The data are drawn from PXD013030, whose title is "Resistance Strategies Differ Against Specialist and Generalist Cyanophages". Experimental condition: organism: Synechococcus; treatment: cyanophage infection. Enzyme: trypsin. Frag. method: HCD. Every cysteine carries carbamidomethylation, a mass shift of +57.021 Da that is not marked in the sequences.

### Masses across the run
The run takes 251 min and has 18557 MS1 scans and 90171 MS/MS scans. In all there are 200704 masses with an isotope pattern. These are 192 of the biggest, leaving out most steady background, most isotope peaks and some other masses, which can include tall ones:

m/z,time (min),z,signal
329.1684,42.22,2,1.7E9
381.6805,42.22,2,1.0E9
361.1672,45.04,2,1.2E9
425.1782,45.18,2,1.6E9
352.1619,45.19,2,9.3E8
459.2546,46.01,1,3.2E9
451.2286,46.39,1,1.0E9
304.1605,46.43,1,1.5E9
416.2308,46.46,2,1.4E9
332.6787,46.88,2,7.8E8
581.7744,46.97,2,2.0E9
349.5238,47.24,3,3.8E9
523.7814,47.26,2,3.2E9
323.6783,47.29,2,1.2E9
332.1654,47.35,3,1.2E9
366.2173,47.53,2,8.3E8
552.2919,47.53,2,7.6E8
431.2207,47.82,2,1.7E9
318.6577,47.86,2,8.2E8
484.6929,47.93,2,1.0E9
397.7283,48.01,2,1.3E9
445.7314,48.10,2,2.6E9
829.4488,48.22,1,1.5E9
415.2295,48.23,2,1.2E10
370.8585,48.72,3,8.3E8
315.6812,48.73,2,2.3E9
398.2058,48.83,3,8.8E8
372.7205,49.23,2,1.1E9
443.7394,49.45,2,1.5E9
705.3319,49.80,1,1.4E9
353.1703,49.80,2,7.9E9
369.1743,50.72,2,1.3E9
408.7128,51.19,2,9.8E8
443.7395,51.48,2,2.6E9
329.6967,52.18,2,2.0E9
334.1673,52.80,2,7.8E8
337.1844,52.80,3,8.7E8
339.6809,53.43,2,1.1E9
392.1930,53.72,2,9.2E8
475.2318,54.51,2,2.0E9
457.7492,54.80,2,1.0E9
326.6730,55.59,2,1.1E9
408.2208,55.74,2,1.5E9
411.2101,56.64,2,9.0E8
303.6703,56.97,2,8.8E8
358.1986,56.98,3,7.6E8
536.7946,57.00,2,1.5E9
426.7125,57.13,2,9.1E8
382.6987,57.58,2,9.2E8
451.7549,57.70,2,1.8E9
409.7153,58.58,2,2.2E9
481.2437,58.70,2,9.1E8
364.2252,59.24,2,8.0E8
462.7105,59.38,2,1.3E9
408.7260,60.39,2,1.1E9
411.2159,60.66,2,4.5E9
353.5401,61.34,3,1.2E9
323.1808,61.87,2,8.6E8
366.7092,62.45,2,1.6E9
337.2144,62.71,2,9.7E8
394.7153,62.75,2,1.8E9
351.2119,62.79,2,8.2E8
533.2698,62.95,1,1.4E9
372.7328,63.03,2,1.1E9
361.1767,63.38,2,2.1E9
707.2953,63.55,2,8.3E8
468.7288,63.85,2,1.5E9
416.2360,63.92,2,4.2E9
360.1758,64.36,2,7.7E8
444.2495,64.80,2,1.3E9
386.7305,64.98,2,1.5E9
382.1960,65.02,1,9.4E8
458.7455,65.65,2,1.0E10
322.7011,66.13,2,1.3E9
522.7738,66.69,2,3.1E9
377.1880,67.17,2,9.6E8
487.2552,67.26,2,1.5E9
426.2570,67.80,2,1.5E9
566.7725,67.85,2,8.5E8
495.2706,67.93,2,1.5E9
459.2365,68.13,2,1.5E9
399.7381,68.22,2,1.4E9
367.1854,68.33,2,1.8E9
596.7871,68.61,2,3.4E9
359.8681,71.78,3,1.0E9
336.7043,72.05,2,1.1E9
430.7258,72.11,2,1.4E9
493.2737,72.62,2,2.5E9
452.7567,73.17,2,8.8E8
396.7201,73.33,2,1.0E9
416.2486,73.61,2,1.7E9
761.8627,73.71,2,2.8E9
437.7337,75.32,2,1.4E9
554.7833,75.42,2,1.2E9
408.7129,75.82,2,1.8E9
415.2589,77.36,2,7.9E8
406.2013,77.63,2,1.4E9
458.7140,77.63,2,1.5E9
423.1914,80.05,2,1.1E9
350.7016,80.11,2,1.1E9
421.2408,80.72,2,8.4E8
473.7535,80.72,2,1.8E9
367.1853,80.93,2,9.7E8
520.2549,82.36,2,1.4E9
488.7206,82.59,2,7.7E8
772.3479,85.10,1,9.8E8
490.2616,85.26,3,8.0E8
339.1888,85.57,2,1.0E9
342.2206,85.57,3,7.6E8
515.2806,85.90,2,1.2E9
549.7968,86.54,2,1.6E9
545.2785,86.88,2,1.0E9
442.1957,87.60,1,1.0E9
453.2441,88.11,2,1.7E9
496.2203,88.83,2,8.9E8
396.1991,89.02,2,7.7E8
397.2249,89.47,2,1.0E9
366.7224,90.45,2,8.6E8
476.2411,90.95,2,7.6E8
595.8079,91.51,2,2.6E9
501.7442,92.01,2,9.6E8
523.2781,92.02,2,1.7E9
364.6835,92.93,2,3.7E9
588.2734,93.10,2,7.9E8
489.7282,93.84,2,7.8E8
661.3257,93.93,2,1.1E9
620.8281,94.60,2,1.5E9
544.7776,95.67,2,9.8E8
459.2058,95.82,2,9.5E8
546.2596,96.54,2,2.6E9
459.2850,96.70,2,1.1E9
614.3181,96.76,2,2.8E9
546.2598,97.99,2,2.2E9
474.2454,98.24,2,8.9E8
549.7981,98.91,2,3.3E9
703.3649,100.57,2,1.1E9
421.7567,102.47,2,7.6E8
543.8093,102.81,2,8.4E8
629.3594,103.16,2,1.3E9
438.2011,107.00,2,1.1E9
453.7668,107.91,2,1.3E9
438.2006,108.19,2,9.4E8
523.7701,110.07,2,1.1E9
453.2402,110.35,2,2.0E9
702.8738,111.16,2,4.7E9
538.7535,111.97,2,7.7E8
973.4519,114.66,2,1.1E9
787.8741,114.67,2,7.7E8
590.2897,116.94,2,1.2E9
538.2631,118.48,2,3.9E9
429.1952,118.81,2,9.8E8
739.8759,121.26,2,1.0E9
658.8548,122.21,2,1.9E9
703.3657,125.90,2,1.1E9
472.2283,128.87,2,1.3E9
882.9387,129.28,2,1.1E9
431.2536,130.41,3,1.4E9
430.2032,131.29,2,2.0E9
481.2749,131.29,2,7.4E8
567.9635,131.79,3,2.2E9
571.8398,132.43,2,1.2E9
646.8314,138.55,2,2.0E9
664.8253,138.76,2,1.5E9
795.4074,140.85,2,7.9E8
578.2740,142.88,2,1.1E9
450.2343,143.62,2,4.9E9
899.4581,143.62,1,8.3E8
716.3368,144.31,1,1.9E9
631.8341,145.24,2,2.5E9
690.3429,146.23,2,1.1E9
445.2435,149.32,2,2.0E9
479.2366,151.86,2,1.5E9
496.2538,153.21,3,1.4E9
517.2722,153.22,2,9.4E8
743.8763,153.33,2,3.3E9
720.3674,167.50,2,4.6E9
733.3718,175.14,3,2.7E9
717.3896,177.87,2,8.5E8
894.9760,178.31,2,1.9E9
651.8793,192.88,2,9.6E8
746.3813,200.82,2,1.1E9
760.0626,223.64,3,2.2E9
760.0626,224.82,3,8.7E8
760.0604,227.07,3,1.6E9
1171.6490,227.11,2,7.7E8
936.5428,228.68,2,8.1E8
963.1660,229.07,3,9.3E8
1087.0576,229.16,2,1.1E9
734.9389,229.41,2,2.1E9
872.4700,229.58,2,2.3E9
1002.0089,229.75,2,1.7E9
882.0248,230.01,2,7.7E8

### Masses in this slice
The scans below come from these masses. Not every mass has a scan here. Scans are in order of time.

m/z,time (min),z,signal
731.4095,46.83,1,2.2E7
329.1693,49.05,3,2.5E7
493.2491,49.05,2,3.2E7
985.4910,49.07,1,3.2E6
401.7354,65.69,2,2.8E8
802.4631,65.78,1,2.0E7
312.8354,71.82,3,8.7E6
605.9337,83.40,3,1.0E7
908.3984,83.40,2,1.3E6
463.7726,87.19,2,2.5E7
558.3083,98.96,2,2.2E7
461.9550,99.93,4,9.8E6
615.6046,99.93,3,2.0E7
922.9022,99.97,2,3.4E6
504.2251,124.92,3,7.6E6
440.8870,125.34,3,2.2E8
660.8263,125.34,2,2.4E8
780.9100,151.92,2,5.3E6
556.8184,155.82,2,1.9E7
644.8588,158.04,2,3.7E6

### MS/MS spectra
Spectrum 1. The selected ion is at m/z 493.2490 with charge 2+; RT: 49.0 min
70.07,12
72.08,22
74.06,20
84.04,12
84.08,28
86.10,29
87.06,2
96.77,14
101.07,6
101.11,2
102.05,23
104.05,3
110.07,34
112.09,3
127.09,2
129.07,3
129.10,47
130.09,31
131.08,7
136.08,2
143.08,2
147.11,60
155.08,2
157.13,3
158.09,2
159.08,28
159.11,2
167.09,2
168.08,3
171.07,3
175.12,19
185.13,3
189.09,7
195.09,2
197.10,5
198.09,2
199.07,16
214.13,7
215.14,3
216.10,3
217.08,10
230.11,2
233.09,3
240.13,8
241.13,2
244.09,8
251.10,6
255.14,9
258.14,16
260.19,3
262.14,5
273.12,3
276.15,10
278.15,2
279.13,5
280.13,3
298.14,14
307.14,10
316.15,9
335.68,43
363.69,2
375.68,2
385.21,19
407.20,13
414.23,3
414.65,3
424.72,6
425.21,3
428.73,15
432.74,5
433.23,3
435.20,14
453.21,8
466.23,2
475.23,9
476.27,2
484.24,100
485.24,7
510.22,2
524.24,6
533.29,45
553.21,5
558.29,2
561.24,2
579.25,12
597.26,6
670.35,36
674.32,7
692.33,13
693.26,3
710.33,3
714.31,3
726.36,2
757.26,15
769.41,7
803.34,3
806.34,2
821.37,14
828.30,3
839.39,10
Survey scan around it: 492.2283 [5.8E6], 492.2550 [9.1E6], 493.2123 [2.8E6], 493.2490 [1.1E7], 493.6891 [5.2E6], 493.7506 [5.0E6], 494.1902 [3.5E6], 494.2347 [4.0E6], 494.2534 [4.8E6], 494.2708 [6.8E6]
Peptide: ESVHGSIEK - firm, 99%
Explained peaks:
147.11,y1 +K
276.15,y2 +E
476.27,y4 +SI
533.29,y5 +G
670.35,y6 +H
335.68,y6++
769.41,y7 +V
385.21,y7++
428.73,y8++ +S
217.08,b2 +ES
316.15,b3 +V
453.21,b4 +H
510.22,b5 +G
597.26,b6 +S
710.33,b7 +I
839.39,b8 +E
129.10,y1-H2O
130.09,y1-NH3
258.14,y2-H2O
199.07,b2-H2O
298.14,b3-H2O
435.20,b4-H2O
579.25,b6-H2O
692.33,b7-H2O
821.37,b8-H2O
102.05,a1
189.09,a2
425.21,a4
484.24,p-H2O++
167.09,int. HG-CO
195.09,int. HG
72.08,immonium V
84.04,immonium E-H2O
84.08,immonium K-NH3
86.10,immonium L/I
101.11,immonium K
110.07,immonium H

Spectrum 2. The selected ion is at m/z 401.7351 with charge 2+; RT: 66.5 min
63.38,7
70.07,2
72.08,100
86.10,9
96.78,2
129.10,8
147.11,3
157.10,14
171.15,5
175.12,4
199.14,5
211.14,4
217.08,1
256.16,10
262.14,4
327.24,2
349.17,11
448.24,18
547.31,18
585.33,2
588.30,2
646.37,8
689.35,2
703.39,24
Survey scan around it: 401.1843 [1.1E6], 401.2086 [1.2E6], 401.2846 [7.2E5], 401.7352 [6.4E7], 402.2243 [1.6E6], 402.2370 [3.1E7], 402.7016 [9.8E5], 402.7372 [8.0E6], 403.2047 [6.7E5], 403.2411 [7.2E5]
Peptide: VGVVVSDK - firm, 99%
Explained peaks:
147.11,y1 +K
262.14,y2 +D
349.17,y3 +S
448.24,y4 +V
547.31,y5 +V
646.37,y6 +V
703.39,y7 +G
157.10,b2 +VG
256.16,b3 +V
129.10,a2
171.15,int. VV-CO
199.14,int. VV
72.08,immonium V

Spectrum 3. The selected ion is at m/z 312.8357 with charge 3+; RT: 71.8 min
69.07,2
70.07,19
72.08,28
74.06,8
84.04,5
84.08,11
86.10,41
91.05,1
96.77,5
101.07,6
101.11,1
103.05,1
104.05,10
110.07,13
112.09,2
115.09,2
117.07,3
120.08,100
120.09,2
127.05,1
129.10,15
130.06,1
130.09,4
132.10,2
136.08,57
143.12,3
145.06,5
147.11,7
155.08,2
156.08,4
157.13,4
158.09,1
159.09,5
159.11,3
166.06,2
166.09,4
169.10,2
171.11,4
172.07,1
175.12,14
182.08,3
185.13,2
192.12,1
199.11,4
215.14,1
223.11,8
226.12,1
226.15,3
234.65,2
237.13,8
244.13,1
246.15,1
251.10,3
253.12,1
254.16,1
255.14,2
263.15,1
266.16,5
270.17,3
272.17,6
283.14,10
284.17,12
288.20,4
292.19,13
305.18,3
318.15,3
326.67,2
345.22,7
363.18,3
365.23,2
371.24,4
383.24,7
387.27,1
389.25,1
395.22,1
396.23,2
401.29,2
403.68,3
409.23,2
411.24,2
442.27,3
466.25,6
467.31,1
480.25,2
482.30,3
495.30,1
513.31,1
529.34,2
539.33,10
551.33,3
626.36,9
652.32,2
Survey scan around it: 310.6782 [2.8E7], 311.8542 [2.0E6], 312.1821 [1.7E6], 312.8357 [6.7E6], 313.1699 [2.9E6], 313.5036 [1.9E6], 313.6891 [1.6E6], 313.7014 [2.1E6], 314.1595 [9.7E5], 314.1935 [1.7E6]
Peptide: FYSGVVHK - good, 95%
Explained peaks:
147.11,y1 +K
74.06,y1++
284.17,y2 +H
383.24,y3 +V
192.12,y3++
482.30,y4 +V
539.33,y5 +G
270.17,y5++
626.36,y6 +S
395.22,y7++ +Y
129.10,y1-H2O
130.09,y1-NH3
266.16,y2-H2O
283.14,a2
117.07,int. SG-CO
127.05,int. SG-H2O
145.06,int. SG
223.11,int. YS-CO
226.12,int. SGV-H2O
237.13,int. VH
244.13,int. SGV
251.10,int. YS
72.08,immonium V
84.08,immonium K-NH3
101.11,immonium K
110.07,immonium H
120.08,immonium F
136.08,immonium Y

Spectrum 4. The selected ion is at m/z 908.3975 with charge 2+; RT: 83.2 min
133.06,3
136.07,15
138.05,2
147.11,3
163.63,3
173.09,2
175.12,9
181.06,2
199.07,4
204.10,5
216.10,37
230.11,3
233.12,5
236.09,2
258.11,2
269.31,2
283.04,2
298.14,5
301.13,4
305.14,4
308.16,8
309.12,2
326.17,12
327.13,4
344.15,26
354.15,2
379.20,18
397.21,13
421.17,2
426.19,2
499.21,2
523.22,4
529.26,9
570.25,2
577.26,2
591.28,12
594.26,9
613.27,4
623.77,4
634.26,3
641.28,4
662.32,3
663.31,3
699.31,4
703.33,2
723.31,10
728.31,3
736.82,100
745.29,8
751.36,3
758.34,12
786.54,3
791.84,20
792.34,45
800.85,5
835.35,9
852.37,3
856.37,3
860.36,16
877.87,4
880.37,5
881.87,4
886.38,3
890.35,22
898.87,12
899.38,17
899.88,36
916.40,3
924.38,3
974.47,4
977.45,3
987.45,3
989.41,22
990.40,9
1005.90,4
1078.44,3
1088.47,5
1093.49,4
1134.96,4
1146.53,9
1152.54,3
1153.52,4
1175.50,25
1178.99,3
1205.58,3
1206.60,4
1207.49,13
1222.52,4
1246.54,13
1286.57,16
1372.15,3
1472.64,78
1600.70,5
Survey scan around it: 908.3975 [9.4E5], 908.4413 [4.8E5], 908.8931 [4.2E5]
Peptide: SQQPDASIEHEASTCR - firm, 99%
Explained peaks:
175.12,y1 +R
523.22,y4 +STC
594.26,y5 +A
723.31,y6 +E
860.36,y7 +H
989.41,y8 +E
1472.64,y13
736.82,y13++
1600.70,y14 +Q
800.85,y14++
216.10,b2 +SQ
344.15,b3 +Q
1093.49,b10
1222.52,b11 +E
728.31,y13-NH3++
791.84,y14-H2O++
792.34,y14-NH3++
856.37,y15-NH3++
199.07,b2-NH3
327.13,b3-NH3
899.88,p-NH3++

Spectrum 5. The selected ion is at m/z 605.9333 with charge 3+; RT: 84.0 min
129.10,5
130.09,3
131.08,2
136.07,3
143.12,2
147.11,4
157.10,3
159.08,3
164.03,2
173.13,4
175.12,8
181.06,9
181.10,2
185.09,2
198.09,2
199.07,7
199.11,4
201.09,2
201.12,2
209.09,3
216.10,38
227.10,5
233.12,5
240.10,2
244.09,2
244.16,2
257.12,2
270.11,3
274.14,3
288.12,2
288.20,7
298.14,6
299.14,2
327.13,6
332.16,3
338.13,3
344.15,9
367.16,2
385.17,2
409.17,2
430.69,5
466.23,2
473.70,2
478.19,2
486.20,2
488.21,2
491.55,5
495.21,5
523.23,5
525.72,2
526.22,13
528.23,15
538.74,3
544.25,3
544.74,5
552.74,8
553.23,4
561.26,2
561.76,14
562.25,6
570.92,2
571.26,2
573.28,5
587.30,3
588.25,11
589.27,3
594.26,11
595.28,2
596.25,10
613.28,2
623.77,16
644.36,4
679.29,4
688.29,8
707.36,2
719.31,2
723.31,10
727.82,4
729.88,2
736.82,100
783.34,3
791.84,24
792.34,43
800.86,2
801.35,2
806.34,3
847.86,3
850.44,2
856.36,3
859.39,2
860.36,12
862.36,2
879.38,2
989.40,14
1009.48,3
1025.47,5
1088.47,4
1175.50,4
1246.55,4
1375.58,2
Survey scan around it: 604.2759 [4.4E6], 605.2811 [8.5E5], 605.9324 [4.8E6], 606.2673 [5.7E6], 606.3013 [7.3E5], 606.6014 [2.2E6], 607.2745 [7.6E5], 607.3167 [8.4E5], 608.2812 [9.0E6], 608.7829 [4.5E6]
The same neutral mass as scan 4, in a different charge state. The peaks in common include scan 4's y1, y4, y5, y6, y7, y8, y13++ and y14++.
Peptide: SQQPDASIEHEASTCR - firm, 99%
Explained peaks:
175.12,y1 +R
523.23,y4 +STC
594.26,y5 +A
723.31,y6 +E
860.36,y7 +H
430.69,y7++
989.40,y8 +E
495.21,y8++
1375.58,y12
688.29,y12++
736.82,y13++ +P
491.55,y13+++
800.86,y14++ +Q
216.10,b2 +SQ
344.15,b3 +Q
486.20,y8-H2O++
679.29,y12-H2O++
727.82,y13-H2O++
791.84,y14-H2O++
792.34,y14-NH3++
856.36,y15-NH3++
198.09,b2-H2O
199.07,b2-NH3
327.13,b3-NH3
538.74,b10-NH3++
131.08,int. AS-CO
159.08,int. AS
173.13,int. SI-CO
201.09,int. EA
201.12,int. SI
257.12,int. QQ
270.11,int. EAS-H2O
288.12,int. EAS
613.28,int. PDASIE
801.35,y14++ isotope

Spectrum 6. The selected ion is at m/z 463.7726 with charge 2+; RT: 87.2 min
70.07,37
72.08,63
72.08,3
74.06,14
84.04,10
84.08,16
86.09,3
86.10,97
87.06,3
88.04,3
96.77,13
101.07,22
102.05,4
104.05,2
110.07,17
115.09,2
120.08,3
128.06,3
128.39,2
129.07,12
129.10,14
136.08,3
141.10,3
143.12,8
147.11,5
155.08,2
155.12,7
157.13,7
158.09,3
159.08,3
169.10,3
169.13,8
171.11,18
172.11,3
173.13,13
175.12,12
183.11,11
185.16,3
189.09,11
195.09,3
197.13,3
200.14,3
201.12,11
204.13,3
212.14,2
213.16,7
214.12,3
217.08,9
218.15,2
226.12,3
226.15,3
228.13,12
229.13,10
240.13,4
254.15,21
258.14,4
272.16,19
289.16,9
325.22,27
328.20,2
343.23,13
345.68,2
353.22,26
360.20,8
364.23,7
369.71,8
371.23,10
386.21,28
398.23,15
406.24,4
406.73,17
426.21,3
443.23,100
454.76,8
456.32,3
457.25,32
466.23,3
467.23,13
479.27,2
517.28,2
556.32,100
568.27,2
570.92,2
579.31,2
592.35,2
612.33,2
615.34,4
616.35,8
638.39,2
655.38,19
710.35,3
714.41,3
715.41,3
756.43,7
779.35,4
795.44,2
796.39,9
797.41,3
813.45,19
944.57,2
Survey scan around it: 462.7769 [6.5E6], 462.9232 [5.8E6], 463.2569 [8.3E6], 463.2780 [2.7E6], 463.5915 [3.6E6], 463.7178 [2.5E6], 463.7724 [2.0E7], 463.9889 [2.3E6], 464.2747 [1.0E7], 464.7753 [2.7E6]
Peptide: IGTVIGPGGR - firm, 99%
Explained peaks:
175.12,y1 +R
289.16,y3 +GG
386.21,y4 +P
443.23,y5 +G
556.32,y6 +I
655.38,y7 +V
328.20,y7++
756.43,y8 +T
813.45,y9 +G
171.11,b2 +IG
272.16,b3 +T
371.23,b4 +V
158.09,y1-NH3
426.21,y5-NH3
369.71,y8-H2O++
795.44,y9-H2O
398.23,y9-H2O++
254.15,b3-H2O
353.22,b4-H2O
143.12,a2
343.23,a4
454.76,p-H2O++
155.08,int. GP
159.08,int. GT
173.13,int. TV-CO
183.11,int. TV-H2O
185.16,int. VI-CO
201.12,int. TV
213.16,int. VI
240.13,int. GTV-H2O
258.14,int. GTV
70.07,immonium P
72.08,immonium V
74.06,immonium T
86.10,immonium L/I

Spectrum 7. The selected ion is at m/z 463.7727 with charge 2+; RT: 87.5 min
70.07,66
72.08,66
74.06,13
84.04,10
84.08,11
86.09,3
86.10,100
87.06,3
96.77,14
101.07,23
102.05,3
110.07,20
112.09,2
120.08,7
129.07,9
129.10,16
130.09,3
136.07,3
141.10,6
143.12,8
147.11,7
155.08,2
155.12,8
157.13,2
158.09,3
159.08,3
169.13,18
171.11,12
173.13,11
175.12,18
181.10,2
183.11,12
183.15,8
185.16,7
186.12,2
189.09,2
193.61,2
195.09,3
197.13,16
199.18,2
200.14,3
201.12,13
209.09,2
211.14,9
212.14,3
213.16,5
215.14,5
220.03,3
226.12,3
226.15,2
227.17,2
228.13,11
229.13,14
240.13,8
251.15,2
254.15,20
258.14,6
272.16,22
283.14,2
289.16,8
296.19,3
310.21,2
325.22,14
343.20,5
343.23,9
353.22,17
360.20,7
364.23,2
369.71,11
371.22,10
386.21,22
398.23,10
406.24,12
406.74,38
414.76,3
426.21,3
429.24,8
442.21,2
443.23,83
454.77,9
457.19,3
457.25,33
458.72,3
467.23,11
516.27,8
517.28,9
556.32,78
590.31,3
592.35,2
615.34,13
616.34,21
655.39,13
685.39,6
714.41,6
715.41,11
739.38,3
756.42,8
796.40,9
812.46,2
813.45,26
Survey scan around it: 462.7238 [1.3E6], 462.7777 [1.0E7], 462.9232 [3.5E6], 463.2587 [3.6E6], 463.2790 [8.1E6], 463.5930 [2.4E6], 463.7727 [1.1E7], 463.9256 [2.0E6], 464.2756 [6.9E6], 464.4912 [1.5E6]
The same precursor as scan 6 and at about the same time. Shared peaks include that scan's y1, y3, y4, y5, y6, y7, y8 and y9.
Peptide: IGTVIGPGGR - firm, 99%
Explained peaks:
175.12,y1 +R
289.16,y3 +GG
386.21,y4 +P
443.23,y5 +G
556.32,y6 +I
655.39,y7 +V
756.42,y8 +T
813.45,y9 +G
171.11,b2 +IG
272.16,b3 +T
371.22,b4 +V
158.09,y1-NH3
426.21,y5-NH3
369.71,y8-H2O++
398.23,y9-H2O++
254.15,b3-H2O
353.22,b4-H2O
143.12,a2
343.23,a4
454.77,p-H2O++
155.08,int. GP
159.08,int. GT
173.13,int. TV-CO
183.11,int. TV-H2O
185.16,int. VI-CO
201.12,int. TV
213.16,int. VI
240.13,int. GTV-H2O
258.14,int. GTV
70.07,immonium P
72.08,immonium V
74.06,immonium T
86.10,immonium L/I
112.09,immonium R-NH3

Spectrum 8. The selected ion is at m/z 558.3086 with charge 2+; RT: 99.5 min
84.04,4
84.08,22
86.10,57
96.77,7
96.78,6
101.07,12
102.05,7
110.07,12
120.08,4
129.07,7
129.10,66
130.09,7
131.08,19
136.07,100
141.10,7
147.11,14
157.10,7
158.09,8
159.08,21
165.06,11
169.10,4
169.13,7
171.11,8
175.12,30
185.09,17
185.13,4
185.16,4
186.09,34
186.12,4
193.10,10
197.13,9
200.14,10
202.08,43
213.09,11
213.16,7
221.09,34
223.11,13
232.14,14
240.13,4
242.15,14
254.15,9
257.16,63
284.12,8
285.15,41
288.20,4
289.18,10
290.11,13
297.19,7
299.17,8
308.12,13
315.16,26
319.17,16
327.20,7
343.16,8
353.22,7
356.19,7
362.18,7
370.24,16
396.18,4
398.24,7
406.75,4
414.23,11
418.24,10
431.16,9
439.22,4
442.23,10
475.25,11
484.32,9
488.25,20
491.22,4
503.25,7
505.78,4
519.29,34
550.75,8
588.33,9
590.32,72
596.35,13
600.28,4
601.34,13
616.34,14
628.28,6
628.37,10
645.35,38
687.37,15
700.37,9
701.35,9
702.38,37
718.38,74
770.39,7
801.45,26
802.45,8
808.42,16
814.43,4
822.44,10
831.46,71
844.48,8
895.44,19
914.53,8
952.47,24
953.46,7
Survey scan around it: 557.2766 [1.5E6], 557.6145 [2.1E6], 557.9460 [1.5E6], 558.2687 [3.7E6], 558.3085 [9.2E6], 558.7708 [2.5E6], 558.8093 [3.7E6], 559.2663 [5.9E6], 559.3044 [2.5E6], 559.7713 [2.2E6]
Peptide: SNIVTLGQQR - tentative, 50%; else SNLVTLGQQR - tentative, 50%
Leucine and isoleucine cannot be told apart here.
Explained peaks, assuming the first:
175.12,y1 +R
488.25,y4 +GQQ
601.34,y5 +L
702.38,y6 +T
801.45,y7 +V
914.53,y8 +I
202.08,b2 +SN
315.16,b3 +I
414.23,b4 +V
628.37,b6 +TL
158.09,y1-NH3
505.78,y9-H2O++
84.04,immonium Q-NH3
86.10,immonium L/I
101.07,immonium Q

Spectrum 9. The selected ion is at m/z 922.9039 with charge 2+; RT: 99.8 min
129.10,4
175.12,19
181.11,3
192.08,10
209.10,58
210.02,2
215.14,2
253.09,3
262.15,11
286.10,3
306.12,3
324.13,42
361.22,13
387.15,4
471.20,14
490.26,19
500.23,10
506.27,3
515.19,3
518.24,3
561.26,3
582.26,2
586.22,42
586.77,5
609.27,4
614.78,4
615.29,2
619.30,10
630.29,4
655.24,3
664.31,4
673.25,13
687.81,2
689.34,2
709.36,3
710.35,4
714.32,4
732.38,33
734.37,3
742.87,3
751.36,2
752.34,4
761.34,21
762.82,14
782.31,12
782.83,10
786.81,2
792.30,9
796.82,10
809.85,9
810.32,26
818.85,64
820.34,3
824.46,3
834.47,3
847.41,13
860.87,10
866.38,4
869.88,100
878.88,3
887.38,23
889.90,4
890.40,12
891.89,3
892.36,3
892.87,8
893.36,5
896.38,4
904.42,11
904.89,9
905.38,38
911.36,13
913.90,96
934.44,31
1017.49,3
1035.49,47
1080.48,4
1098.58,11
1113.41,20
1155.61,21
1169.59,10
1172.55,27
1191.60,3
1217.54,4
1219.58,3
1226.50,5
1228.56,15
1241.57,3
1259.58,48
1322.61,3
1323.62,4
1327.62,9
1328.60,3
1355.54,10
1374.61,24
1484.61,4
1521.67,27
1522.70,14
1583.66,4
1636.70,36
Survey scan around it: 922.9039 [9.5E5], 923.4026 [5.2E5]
Peptide: AHDFDSHTSDLEEVSR - firm, 99%
Explained peaks:
175.12,y1 +R
262.15,y2 +S
361.22,y3 +V
490.26,y4 +E
619.30,y5 +E
732.38,y6 +L
847.41,y7 +D
934.44,y8 +S
1035.49,y9 +T
1172.55,y10 +H
586.77,y10++
1259.58,y11 +S
630.29,y11++
1374.61,y12 +D
687.81,y12++
1521.67,y13 +F
761.34,y13++
1636.70,y14 +D
818.85,y14++
887.38,y15++ +H
209.10,b2 +AH
324.13,b3 +D
471.20,b4 +F
586.22,b5 +D
673.25,b6 +S
810.32,b7 +H
911.36,b8 +T
1113.41,b10 +SD
1226.50,b11 +L
1355.54,b12 +E
1583.66,b14 +EV
1241.57,y11-H2O
752.34,y13-H2O++
809.85,y14-H2O++
878.88,y15-NH3++
306.12,b3-H2O
655.24,b6-H2O
792.30,b7-H2O
893.36,b8-H2O
181.11,a2
782.31,a7
913.90,p-H2O++
253.09,int. HD
515.19,int. HDFD

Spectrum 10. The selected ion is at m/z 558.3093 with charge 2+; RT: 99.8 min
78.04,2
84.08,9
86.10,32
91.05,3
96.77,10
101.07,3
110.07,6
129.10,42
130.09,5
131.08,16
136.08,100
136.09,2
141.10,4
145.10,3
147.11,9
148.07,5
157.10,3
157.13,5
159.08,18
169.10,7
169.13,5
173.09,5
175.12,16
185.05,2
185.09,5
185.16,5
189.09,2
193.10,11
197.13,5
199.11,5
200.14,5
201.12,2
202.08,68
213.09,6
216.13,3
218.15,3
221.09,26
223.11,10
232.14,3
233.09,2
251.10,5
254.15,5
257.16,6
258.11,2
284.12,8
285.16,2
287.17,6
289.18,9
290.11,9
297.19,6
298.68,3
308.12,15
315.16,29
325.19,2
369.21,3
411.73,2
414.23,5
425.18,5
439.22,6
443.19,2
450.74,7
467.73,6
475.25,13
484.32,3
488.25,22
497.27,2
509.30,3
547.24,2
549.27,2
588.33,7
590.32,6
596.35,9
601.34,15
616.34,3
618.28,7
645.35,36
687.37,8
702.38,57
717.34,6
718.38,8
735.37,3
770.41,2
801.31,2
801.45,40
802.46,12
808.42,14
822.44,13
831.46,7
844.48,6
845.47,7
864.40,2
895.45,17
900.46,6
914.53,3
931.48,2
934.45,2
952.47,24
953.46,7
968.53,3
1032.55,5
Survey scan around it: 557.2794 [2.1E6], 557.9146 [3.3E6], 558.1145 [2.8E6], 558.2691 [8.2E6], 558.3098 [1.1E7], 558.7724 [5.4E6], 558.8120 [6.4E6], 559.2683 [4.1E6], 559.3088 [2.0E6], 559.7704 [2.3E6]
Peptide: SNIVTLGQQR - tentative, 50%; else SNLVTLGQQR - tentative, 50%
Leucine and isoleucine cannot be told apart here.
Explained peaks, assuming the first:
175.12,y1 +R
488.25,y4 +GQQ
601.34,y5 +L
702.38,y6 +T
801.45,y7 +V
914.53,y8 +I
202.08,b2 +SN
315.16,b3 +I
414.23,b4 +V
185.05,b2-NH3
497.27,b5-H2O
287.17,a3
86.10,immonium L/I
101.07,immonium Q

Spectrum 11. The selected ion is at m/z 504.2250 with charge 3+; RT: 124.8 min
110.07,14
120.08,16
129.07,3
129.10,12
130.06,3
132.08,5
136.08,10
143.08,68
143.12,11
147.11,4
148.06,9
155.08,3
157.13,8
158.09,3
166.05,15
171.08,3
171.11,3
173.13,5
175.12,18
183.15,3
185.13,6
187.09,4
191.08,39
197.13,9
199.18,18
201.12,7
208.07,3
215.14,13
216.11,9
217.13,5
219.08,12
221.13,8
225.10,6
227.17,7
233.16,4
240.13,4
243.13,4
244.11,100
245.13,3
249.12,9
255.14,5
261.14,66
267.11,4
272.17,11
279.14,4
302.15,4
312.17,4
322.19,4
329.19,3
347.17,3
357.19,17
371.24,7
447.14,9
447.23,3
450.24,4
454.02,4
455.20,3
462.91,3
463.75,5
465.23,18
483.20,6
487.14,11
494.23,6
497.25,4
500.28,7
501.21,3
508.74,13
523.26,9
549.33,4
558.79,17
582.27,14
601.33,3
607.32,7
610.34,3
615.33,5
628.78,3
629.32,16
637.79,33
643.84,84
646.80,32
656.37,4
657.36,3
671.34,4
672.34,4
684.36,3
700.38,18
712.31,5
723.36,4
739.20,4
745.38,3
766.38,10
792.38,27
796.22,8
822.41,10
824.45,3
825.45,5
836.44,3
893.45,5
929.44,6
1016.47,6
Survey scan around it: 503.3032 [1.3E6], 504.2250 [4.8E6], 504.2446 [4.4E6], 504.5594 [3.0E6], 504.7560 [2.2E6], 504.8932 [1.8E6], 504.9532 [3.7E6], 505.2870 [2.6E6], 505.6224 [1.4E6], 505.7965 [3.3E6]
Peptide: SMEFSHYEEVPR - firm, 99%
Explained peaks:
175.12,y1 +R
272.17,y2 +P
371.24,y3 +V
500.28,y4 +E
629.32,y5 +E
792.38,y6 +Y
929.44,y7 +H
465.23,y7++
1016.47,y8 +S
508.74,y8++
582.27,y9++ +F
646.80,y10++ +E
712.31,y11++ +M
219.08,b2 +SM
158.09,y1-NH3
255.14,y2-NH3
637.79,y10-H2O++
191.08,a2
501.21,int. EFSH
110.07,immonium H
120.08,immonium F
136.08,immonium Y

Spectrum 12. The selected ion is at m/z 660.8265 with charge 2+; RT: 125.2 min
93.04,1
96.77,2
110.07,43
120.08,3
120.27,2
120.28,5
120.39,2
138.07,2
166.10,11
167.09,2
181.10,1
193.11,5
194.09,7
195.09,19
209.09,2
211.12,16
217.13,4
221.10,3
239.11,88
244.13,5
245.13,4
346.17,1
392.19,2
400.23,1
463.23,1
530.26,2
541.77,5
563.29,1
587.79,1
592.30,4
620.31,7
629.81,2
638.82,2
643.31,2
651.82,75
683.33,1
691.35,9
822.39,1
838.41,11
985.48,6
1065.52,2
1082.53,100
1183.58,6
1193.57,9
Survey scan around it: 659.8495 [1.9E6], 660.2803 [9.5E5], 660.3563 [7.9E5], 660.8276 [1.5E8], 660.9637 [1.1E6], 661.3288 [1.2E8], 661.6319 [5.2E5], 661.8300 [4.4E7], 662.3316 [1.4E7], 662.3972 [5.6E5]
Peptide: HTPFFAGYRPQ - firm, 99%
Explained peaks:
244.13,y2 +PQ
400.23,y3 +R
563.29,y4 +Y
620.31,y5 +G
691.35,y6 +A
346.17,y6++
838.41,y7 +F
985.48,y8 +F
1082.53,y9 +P
541.77,y9++
1183.58,y10 +T
592.30,y10++
239.11,b2 +HT
587.79,b10++
1065.52,y9-NH3
221.10,b2-H2O
683.33,b6-H2O
530.26,b9-H2O++
211.12,a2
651.82,p-H2O++
217.13,int. PF-CO
245.13,int. PF
392.19,int. PFF
463.23,int. PFFA
110.07,immonium H
120.08,immonium F

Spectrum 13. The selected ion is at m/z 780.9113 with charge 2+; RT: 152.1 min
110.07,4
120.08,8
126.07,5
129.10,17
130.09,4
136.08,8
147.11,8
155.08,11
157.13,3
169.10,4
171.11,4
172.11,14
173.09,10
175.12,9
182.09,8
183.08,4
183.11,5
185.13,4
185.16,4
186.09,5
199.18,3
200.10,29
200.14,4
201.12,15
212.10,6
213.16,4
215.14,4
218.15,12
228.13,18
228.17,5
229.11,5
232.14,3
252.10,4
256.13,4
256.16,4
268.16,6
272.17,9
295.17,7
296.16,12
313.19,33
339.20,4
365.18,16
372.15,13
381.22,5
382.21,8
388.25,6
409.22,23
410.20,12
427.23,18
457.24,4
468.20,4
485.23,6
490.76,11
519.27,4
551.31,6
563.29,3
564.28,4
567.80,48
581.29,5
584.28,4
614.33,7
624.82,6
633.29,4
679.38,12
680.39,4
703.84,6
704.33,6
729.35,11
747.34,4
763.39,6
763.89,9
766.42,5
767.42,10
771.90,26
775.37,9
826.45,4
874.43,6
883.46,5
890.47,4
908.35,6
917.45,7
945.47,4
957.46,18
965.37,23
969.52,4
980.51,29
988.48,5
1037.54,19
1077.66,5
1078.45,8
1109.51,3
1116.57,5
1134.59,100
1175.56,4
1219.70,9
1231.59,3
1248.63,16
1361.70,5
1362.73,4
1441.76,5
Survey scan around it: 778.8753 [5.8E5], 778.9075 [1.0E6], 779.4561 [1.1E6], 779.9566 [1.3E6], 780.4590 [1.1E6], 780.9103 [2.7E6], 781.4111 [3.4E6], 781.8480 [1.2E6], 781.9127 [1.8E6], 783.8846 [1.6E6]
Peptide: QALNPGPGFGAYGIAK - firm, 99%
Explained peaks:
147.11,y1 +K
218.15,y2 +A
388.25,y4 +GI
551.31,y5 +Y
679.38,y7 +GA
826.45,y8 +F
883.46,y9 +G
980.51,y10 +P
490.76,y10++
1037.54,y11 +G
519.27,y11++
1134.59,y12 +P
567.80,y12++
1248.63,y13 +N
624.82,y13++
1361.70,y14 +L
200.10,b2 +QA
313.19,b3 +L
427.23,b4 +N
129.10,y1-H2O
130.09,y1-NH3
200.14,y2-H2O
201.12,y2-NH3
182.09,b2-H2O
183.08,b2-NH3
295.17,b3-H2O
296.16,b3-NH3
409.22,b4-H2O
410.20,b4-NH3
563.29,b6-H2O
564.28,b6-NH3
172.11,a2
771.90,p-H2O++
155.08,int. PG
157.13,int. AL-CO
171.11,int. GI
185.13,int. AL
212.10,int. NP
228.13,int. LN
382.21,int. LNPG
120.08,immonium F
136.08,immonium Y

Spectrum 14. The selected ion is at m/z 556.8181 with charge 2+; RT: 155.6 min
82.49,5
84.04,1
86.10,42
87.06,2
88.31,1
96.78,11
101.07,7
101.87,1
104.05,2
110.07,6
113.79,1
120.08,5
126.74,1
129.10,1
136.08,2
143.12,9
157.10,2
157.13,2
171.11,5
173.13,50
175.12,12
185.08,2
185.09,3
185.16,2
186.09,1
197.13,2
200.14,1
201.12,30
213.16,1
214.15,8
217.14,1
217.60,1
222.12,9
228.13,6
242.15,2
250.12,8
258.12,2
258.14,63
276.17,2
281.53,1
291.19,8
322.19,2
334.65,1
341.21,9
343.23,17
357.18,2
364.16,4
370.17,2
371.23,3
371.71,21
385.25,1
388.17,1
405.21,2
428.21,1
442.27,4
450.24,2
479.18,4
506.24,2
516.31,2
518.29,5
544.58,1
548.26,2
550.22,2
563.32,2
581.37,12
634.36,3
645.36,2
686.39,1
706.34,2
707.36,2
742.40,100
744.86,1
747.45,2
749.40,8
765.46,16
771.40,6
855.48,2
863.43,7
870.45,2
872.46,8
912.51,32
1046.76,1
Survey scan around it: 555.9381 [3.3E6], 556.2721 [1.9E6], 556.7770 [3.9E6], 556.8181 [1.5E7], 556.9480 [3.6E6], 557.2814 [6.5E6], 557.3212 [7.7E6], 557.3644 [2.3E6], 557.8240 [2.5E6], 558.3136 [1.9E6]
Peptide: SLGLPEEIVR - firm, 98%
Explained peaks:
175.12,y1 +R
516.31,y4 +EIV
645.36,y5 +E
742.40,y6 +P
371.71,y6++
855.48,y7 +L
912.51,y8 +G
201.12,b2 +SL
258.14,b3 +G
371.23,b4 +L
173.13,a2
343.23,a4
143.12,int. LG-CO
171.11,int. LG
185.16,int. IV-CO
213.16,int. IV
84.04,immonium E-H2O
86.10,immonium L/I

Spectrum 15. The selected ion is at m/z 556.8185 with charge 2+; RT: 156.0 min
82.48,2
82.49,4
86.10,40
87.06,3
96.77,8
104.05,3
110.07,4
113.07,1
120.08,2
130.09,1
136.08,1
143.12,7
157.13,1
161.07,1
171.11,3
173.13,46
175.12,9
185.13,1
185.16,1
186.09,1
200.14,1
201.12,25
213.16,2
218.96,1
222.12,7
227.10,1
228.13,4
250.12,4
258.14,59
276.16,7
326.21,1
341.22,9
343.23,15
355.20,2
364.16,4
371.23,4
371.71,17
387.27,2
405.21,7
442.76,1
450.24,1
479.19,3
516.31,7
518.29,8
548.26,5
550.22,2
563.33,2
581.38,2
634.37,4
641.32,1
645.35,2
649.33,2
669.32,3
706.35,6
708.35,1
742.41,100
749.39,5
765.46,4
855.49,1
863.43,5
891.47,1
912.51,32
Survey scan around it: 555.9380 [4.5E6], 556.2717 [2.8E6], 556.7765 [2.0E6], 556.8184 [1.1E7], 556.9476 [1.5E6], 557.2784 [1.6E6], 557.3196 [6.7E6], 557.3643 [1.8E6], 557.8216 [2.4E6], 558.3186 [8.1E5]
The same precursor as scan 14 and at about the same time. Recurring here: that scan's b4, y1, y4, y5, y6, y6++, y7 and y8.
Peptide: SLGLPEEIVR - firm, 99%
Explained peaks:
175.12,y1 +R
387.27,y3 +IV
516.31,y4 +E
645.35,y5 +E
742.41,y6 +P
371.71,y6++
855.49,y7 +L
912.51,y8 +G
201.12,b2 +SL
258.14,b3 +G
371.23,b4 +L
708.35,b7-H2O
173.13,a2
343.23,a4
143.12,int. LG-CO
171.11,int. LG
185.16,int. IV-CO
213.16,int. IV
227.10,int. PE
86.10,immonium L/I

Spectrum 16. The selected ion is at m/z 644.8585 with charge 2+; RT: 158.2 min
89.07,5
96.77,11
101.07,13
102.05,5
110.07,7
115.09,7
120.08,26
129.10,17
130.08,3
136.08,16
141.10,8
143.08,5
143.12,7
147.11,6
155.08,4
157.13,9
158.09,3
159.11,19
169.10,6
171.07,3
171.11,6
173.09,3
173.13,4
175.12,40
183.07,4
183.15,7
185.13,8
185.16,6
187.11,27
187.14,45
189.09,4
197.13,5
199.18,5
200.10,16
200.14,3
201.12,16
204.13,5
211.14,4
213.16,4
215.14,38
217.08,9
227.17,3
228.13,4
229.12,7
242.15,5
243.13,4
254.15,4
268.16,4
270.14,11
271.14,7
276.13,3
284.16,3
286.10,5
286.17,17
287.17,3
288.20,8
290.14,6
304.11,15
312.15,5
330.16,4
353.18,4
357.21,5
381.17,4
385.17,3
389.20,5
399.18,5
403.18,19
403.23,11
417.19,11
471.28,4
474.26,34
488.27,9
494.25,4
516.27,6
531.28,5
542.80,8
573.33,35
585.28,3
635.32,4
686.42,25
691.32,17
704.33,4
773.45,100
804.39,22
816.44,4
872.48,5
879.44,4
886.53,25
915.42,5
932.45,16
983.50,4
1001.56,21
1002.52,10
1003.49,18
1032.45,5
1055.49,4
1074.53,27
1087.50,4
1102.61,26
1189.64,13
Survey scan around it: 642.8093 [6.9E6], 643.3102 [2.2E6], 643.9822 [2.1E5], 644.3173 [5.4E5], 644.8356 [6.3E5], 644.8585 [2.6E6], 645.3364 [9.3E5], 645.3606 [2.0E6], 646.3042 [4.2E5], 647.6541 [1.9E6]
Peptide: VSTDISLVAIDR - firm, 99%
Explained peaks:
175.12,y1 +R
290.14,y2 +D
403.23,y3 +I
474.26,y4 +A
573.33,y5 +V
686.42,y6 +L
773.45,y7 +S
886.53,y8 +I
1001.56,y9 +D
1102.61,y10 +T
1189.64,y11 +S
187.11,b2 +VS
403.18,b4 +TD
516.27,b5 +I
158.09,y1-NH3
542.80,y10-H2O++
169.10,b2-H2O
270.14,b3-H2O
385.17,b4-H2O
159.11,a2
488.27,a5
143.12,int. VA-CO
157.13,int. AI-CO
171.07,int. ST-H2O
171.11,int. VA
173.13,int. IS-CO
185.13,int. AI
185.16,int. LV-CO
189.09,int. ST
201.12,int. IS
213.16,int. LV
217.08,int. TD
229.12,int. DI
286.10,int. STD-H2O
304.11,int. STD
312.15,int. TDI-H2O
330.16,int. TDI
417.19,int. STDI

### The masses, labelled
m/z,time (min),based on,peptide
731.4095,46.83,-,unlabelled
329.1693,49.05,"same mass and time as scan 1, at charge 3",ESVHGSIEK
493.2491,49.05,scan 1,ESVHGSIEK
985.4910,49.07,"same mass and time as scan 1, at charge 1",ESVHGSIEK
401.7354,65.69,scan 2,VGVVVSDK
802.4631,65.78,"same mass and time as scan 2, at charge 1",VGVVVSDK
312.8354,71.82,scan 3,FYSGVVHK
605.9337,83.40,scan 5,SQQPDASIEHEASTCR
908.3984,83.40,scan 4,SQQPDASIEHEASTCR
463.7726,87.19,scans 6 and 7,IGTVIGPGGR
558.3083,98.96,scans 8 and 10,SNIVTLGQQR (I or L uncertain)
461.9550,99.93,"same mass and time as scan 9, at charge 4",AHDFDSHTSDLEEVSR
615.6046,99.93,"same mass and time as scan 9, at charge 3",AHDFDSHTSDLEEVSR
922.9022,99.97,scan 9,AHDFDSHTSDLEEVSR
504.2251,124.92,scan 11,SMEFSHYEEVPR
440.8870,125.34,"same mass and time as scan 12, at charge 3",HTPFFAGYRPQ
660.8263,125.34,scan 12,HTPFFAGYRPQ
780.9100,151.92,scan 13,QALNPGPGFGAYGIAK
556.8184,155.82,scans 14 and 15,SLGLPEEIVR
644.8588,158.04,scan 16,VSTDISLVAIDR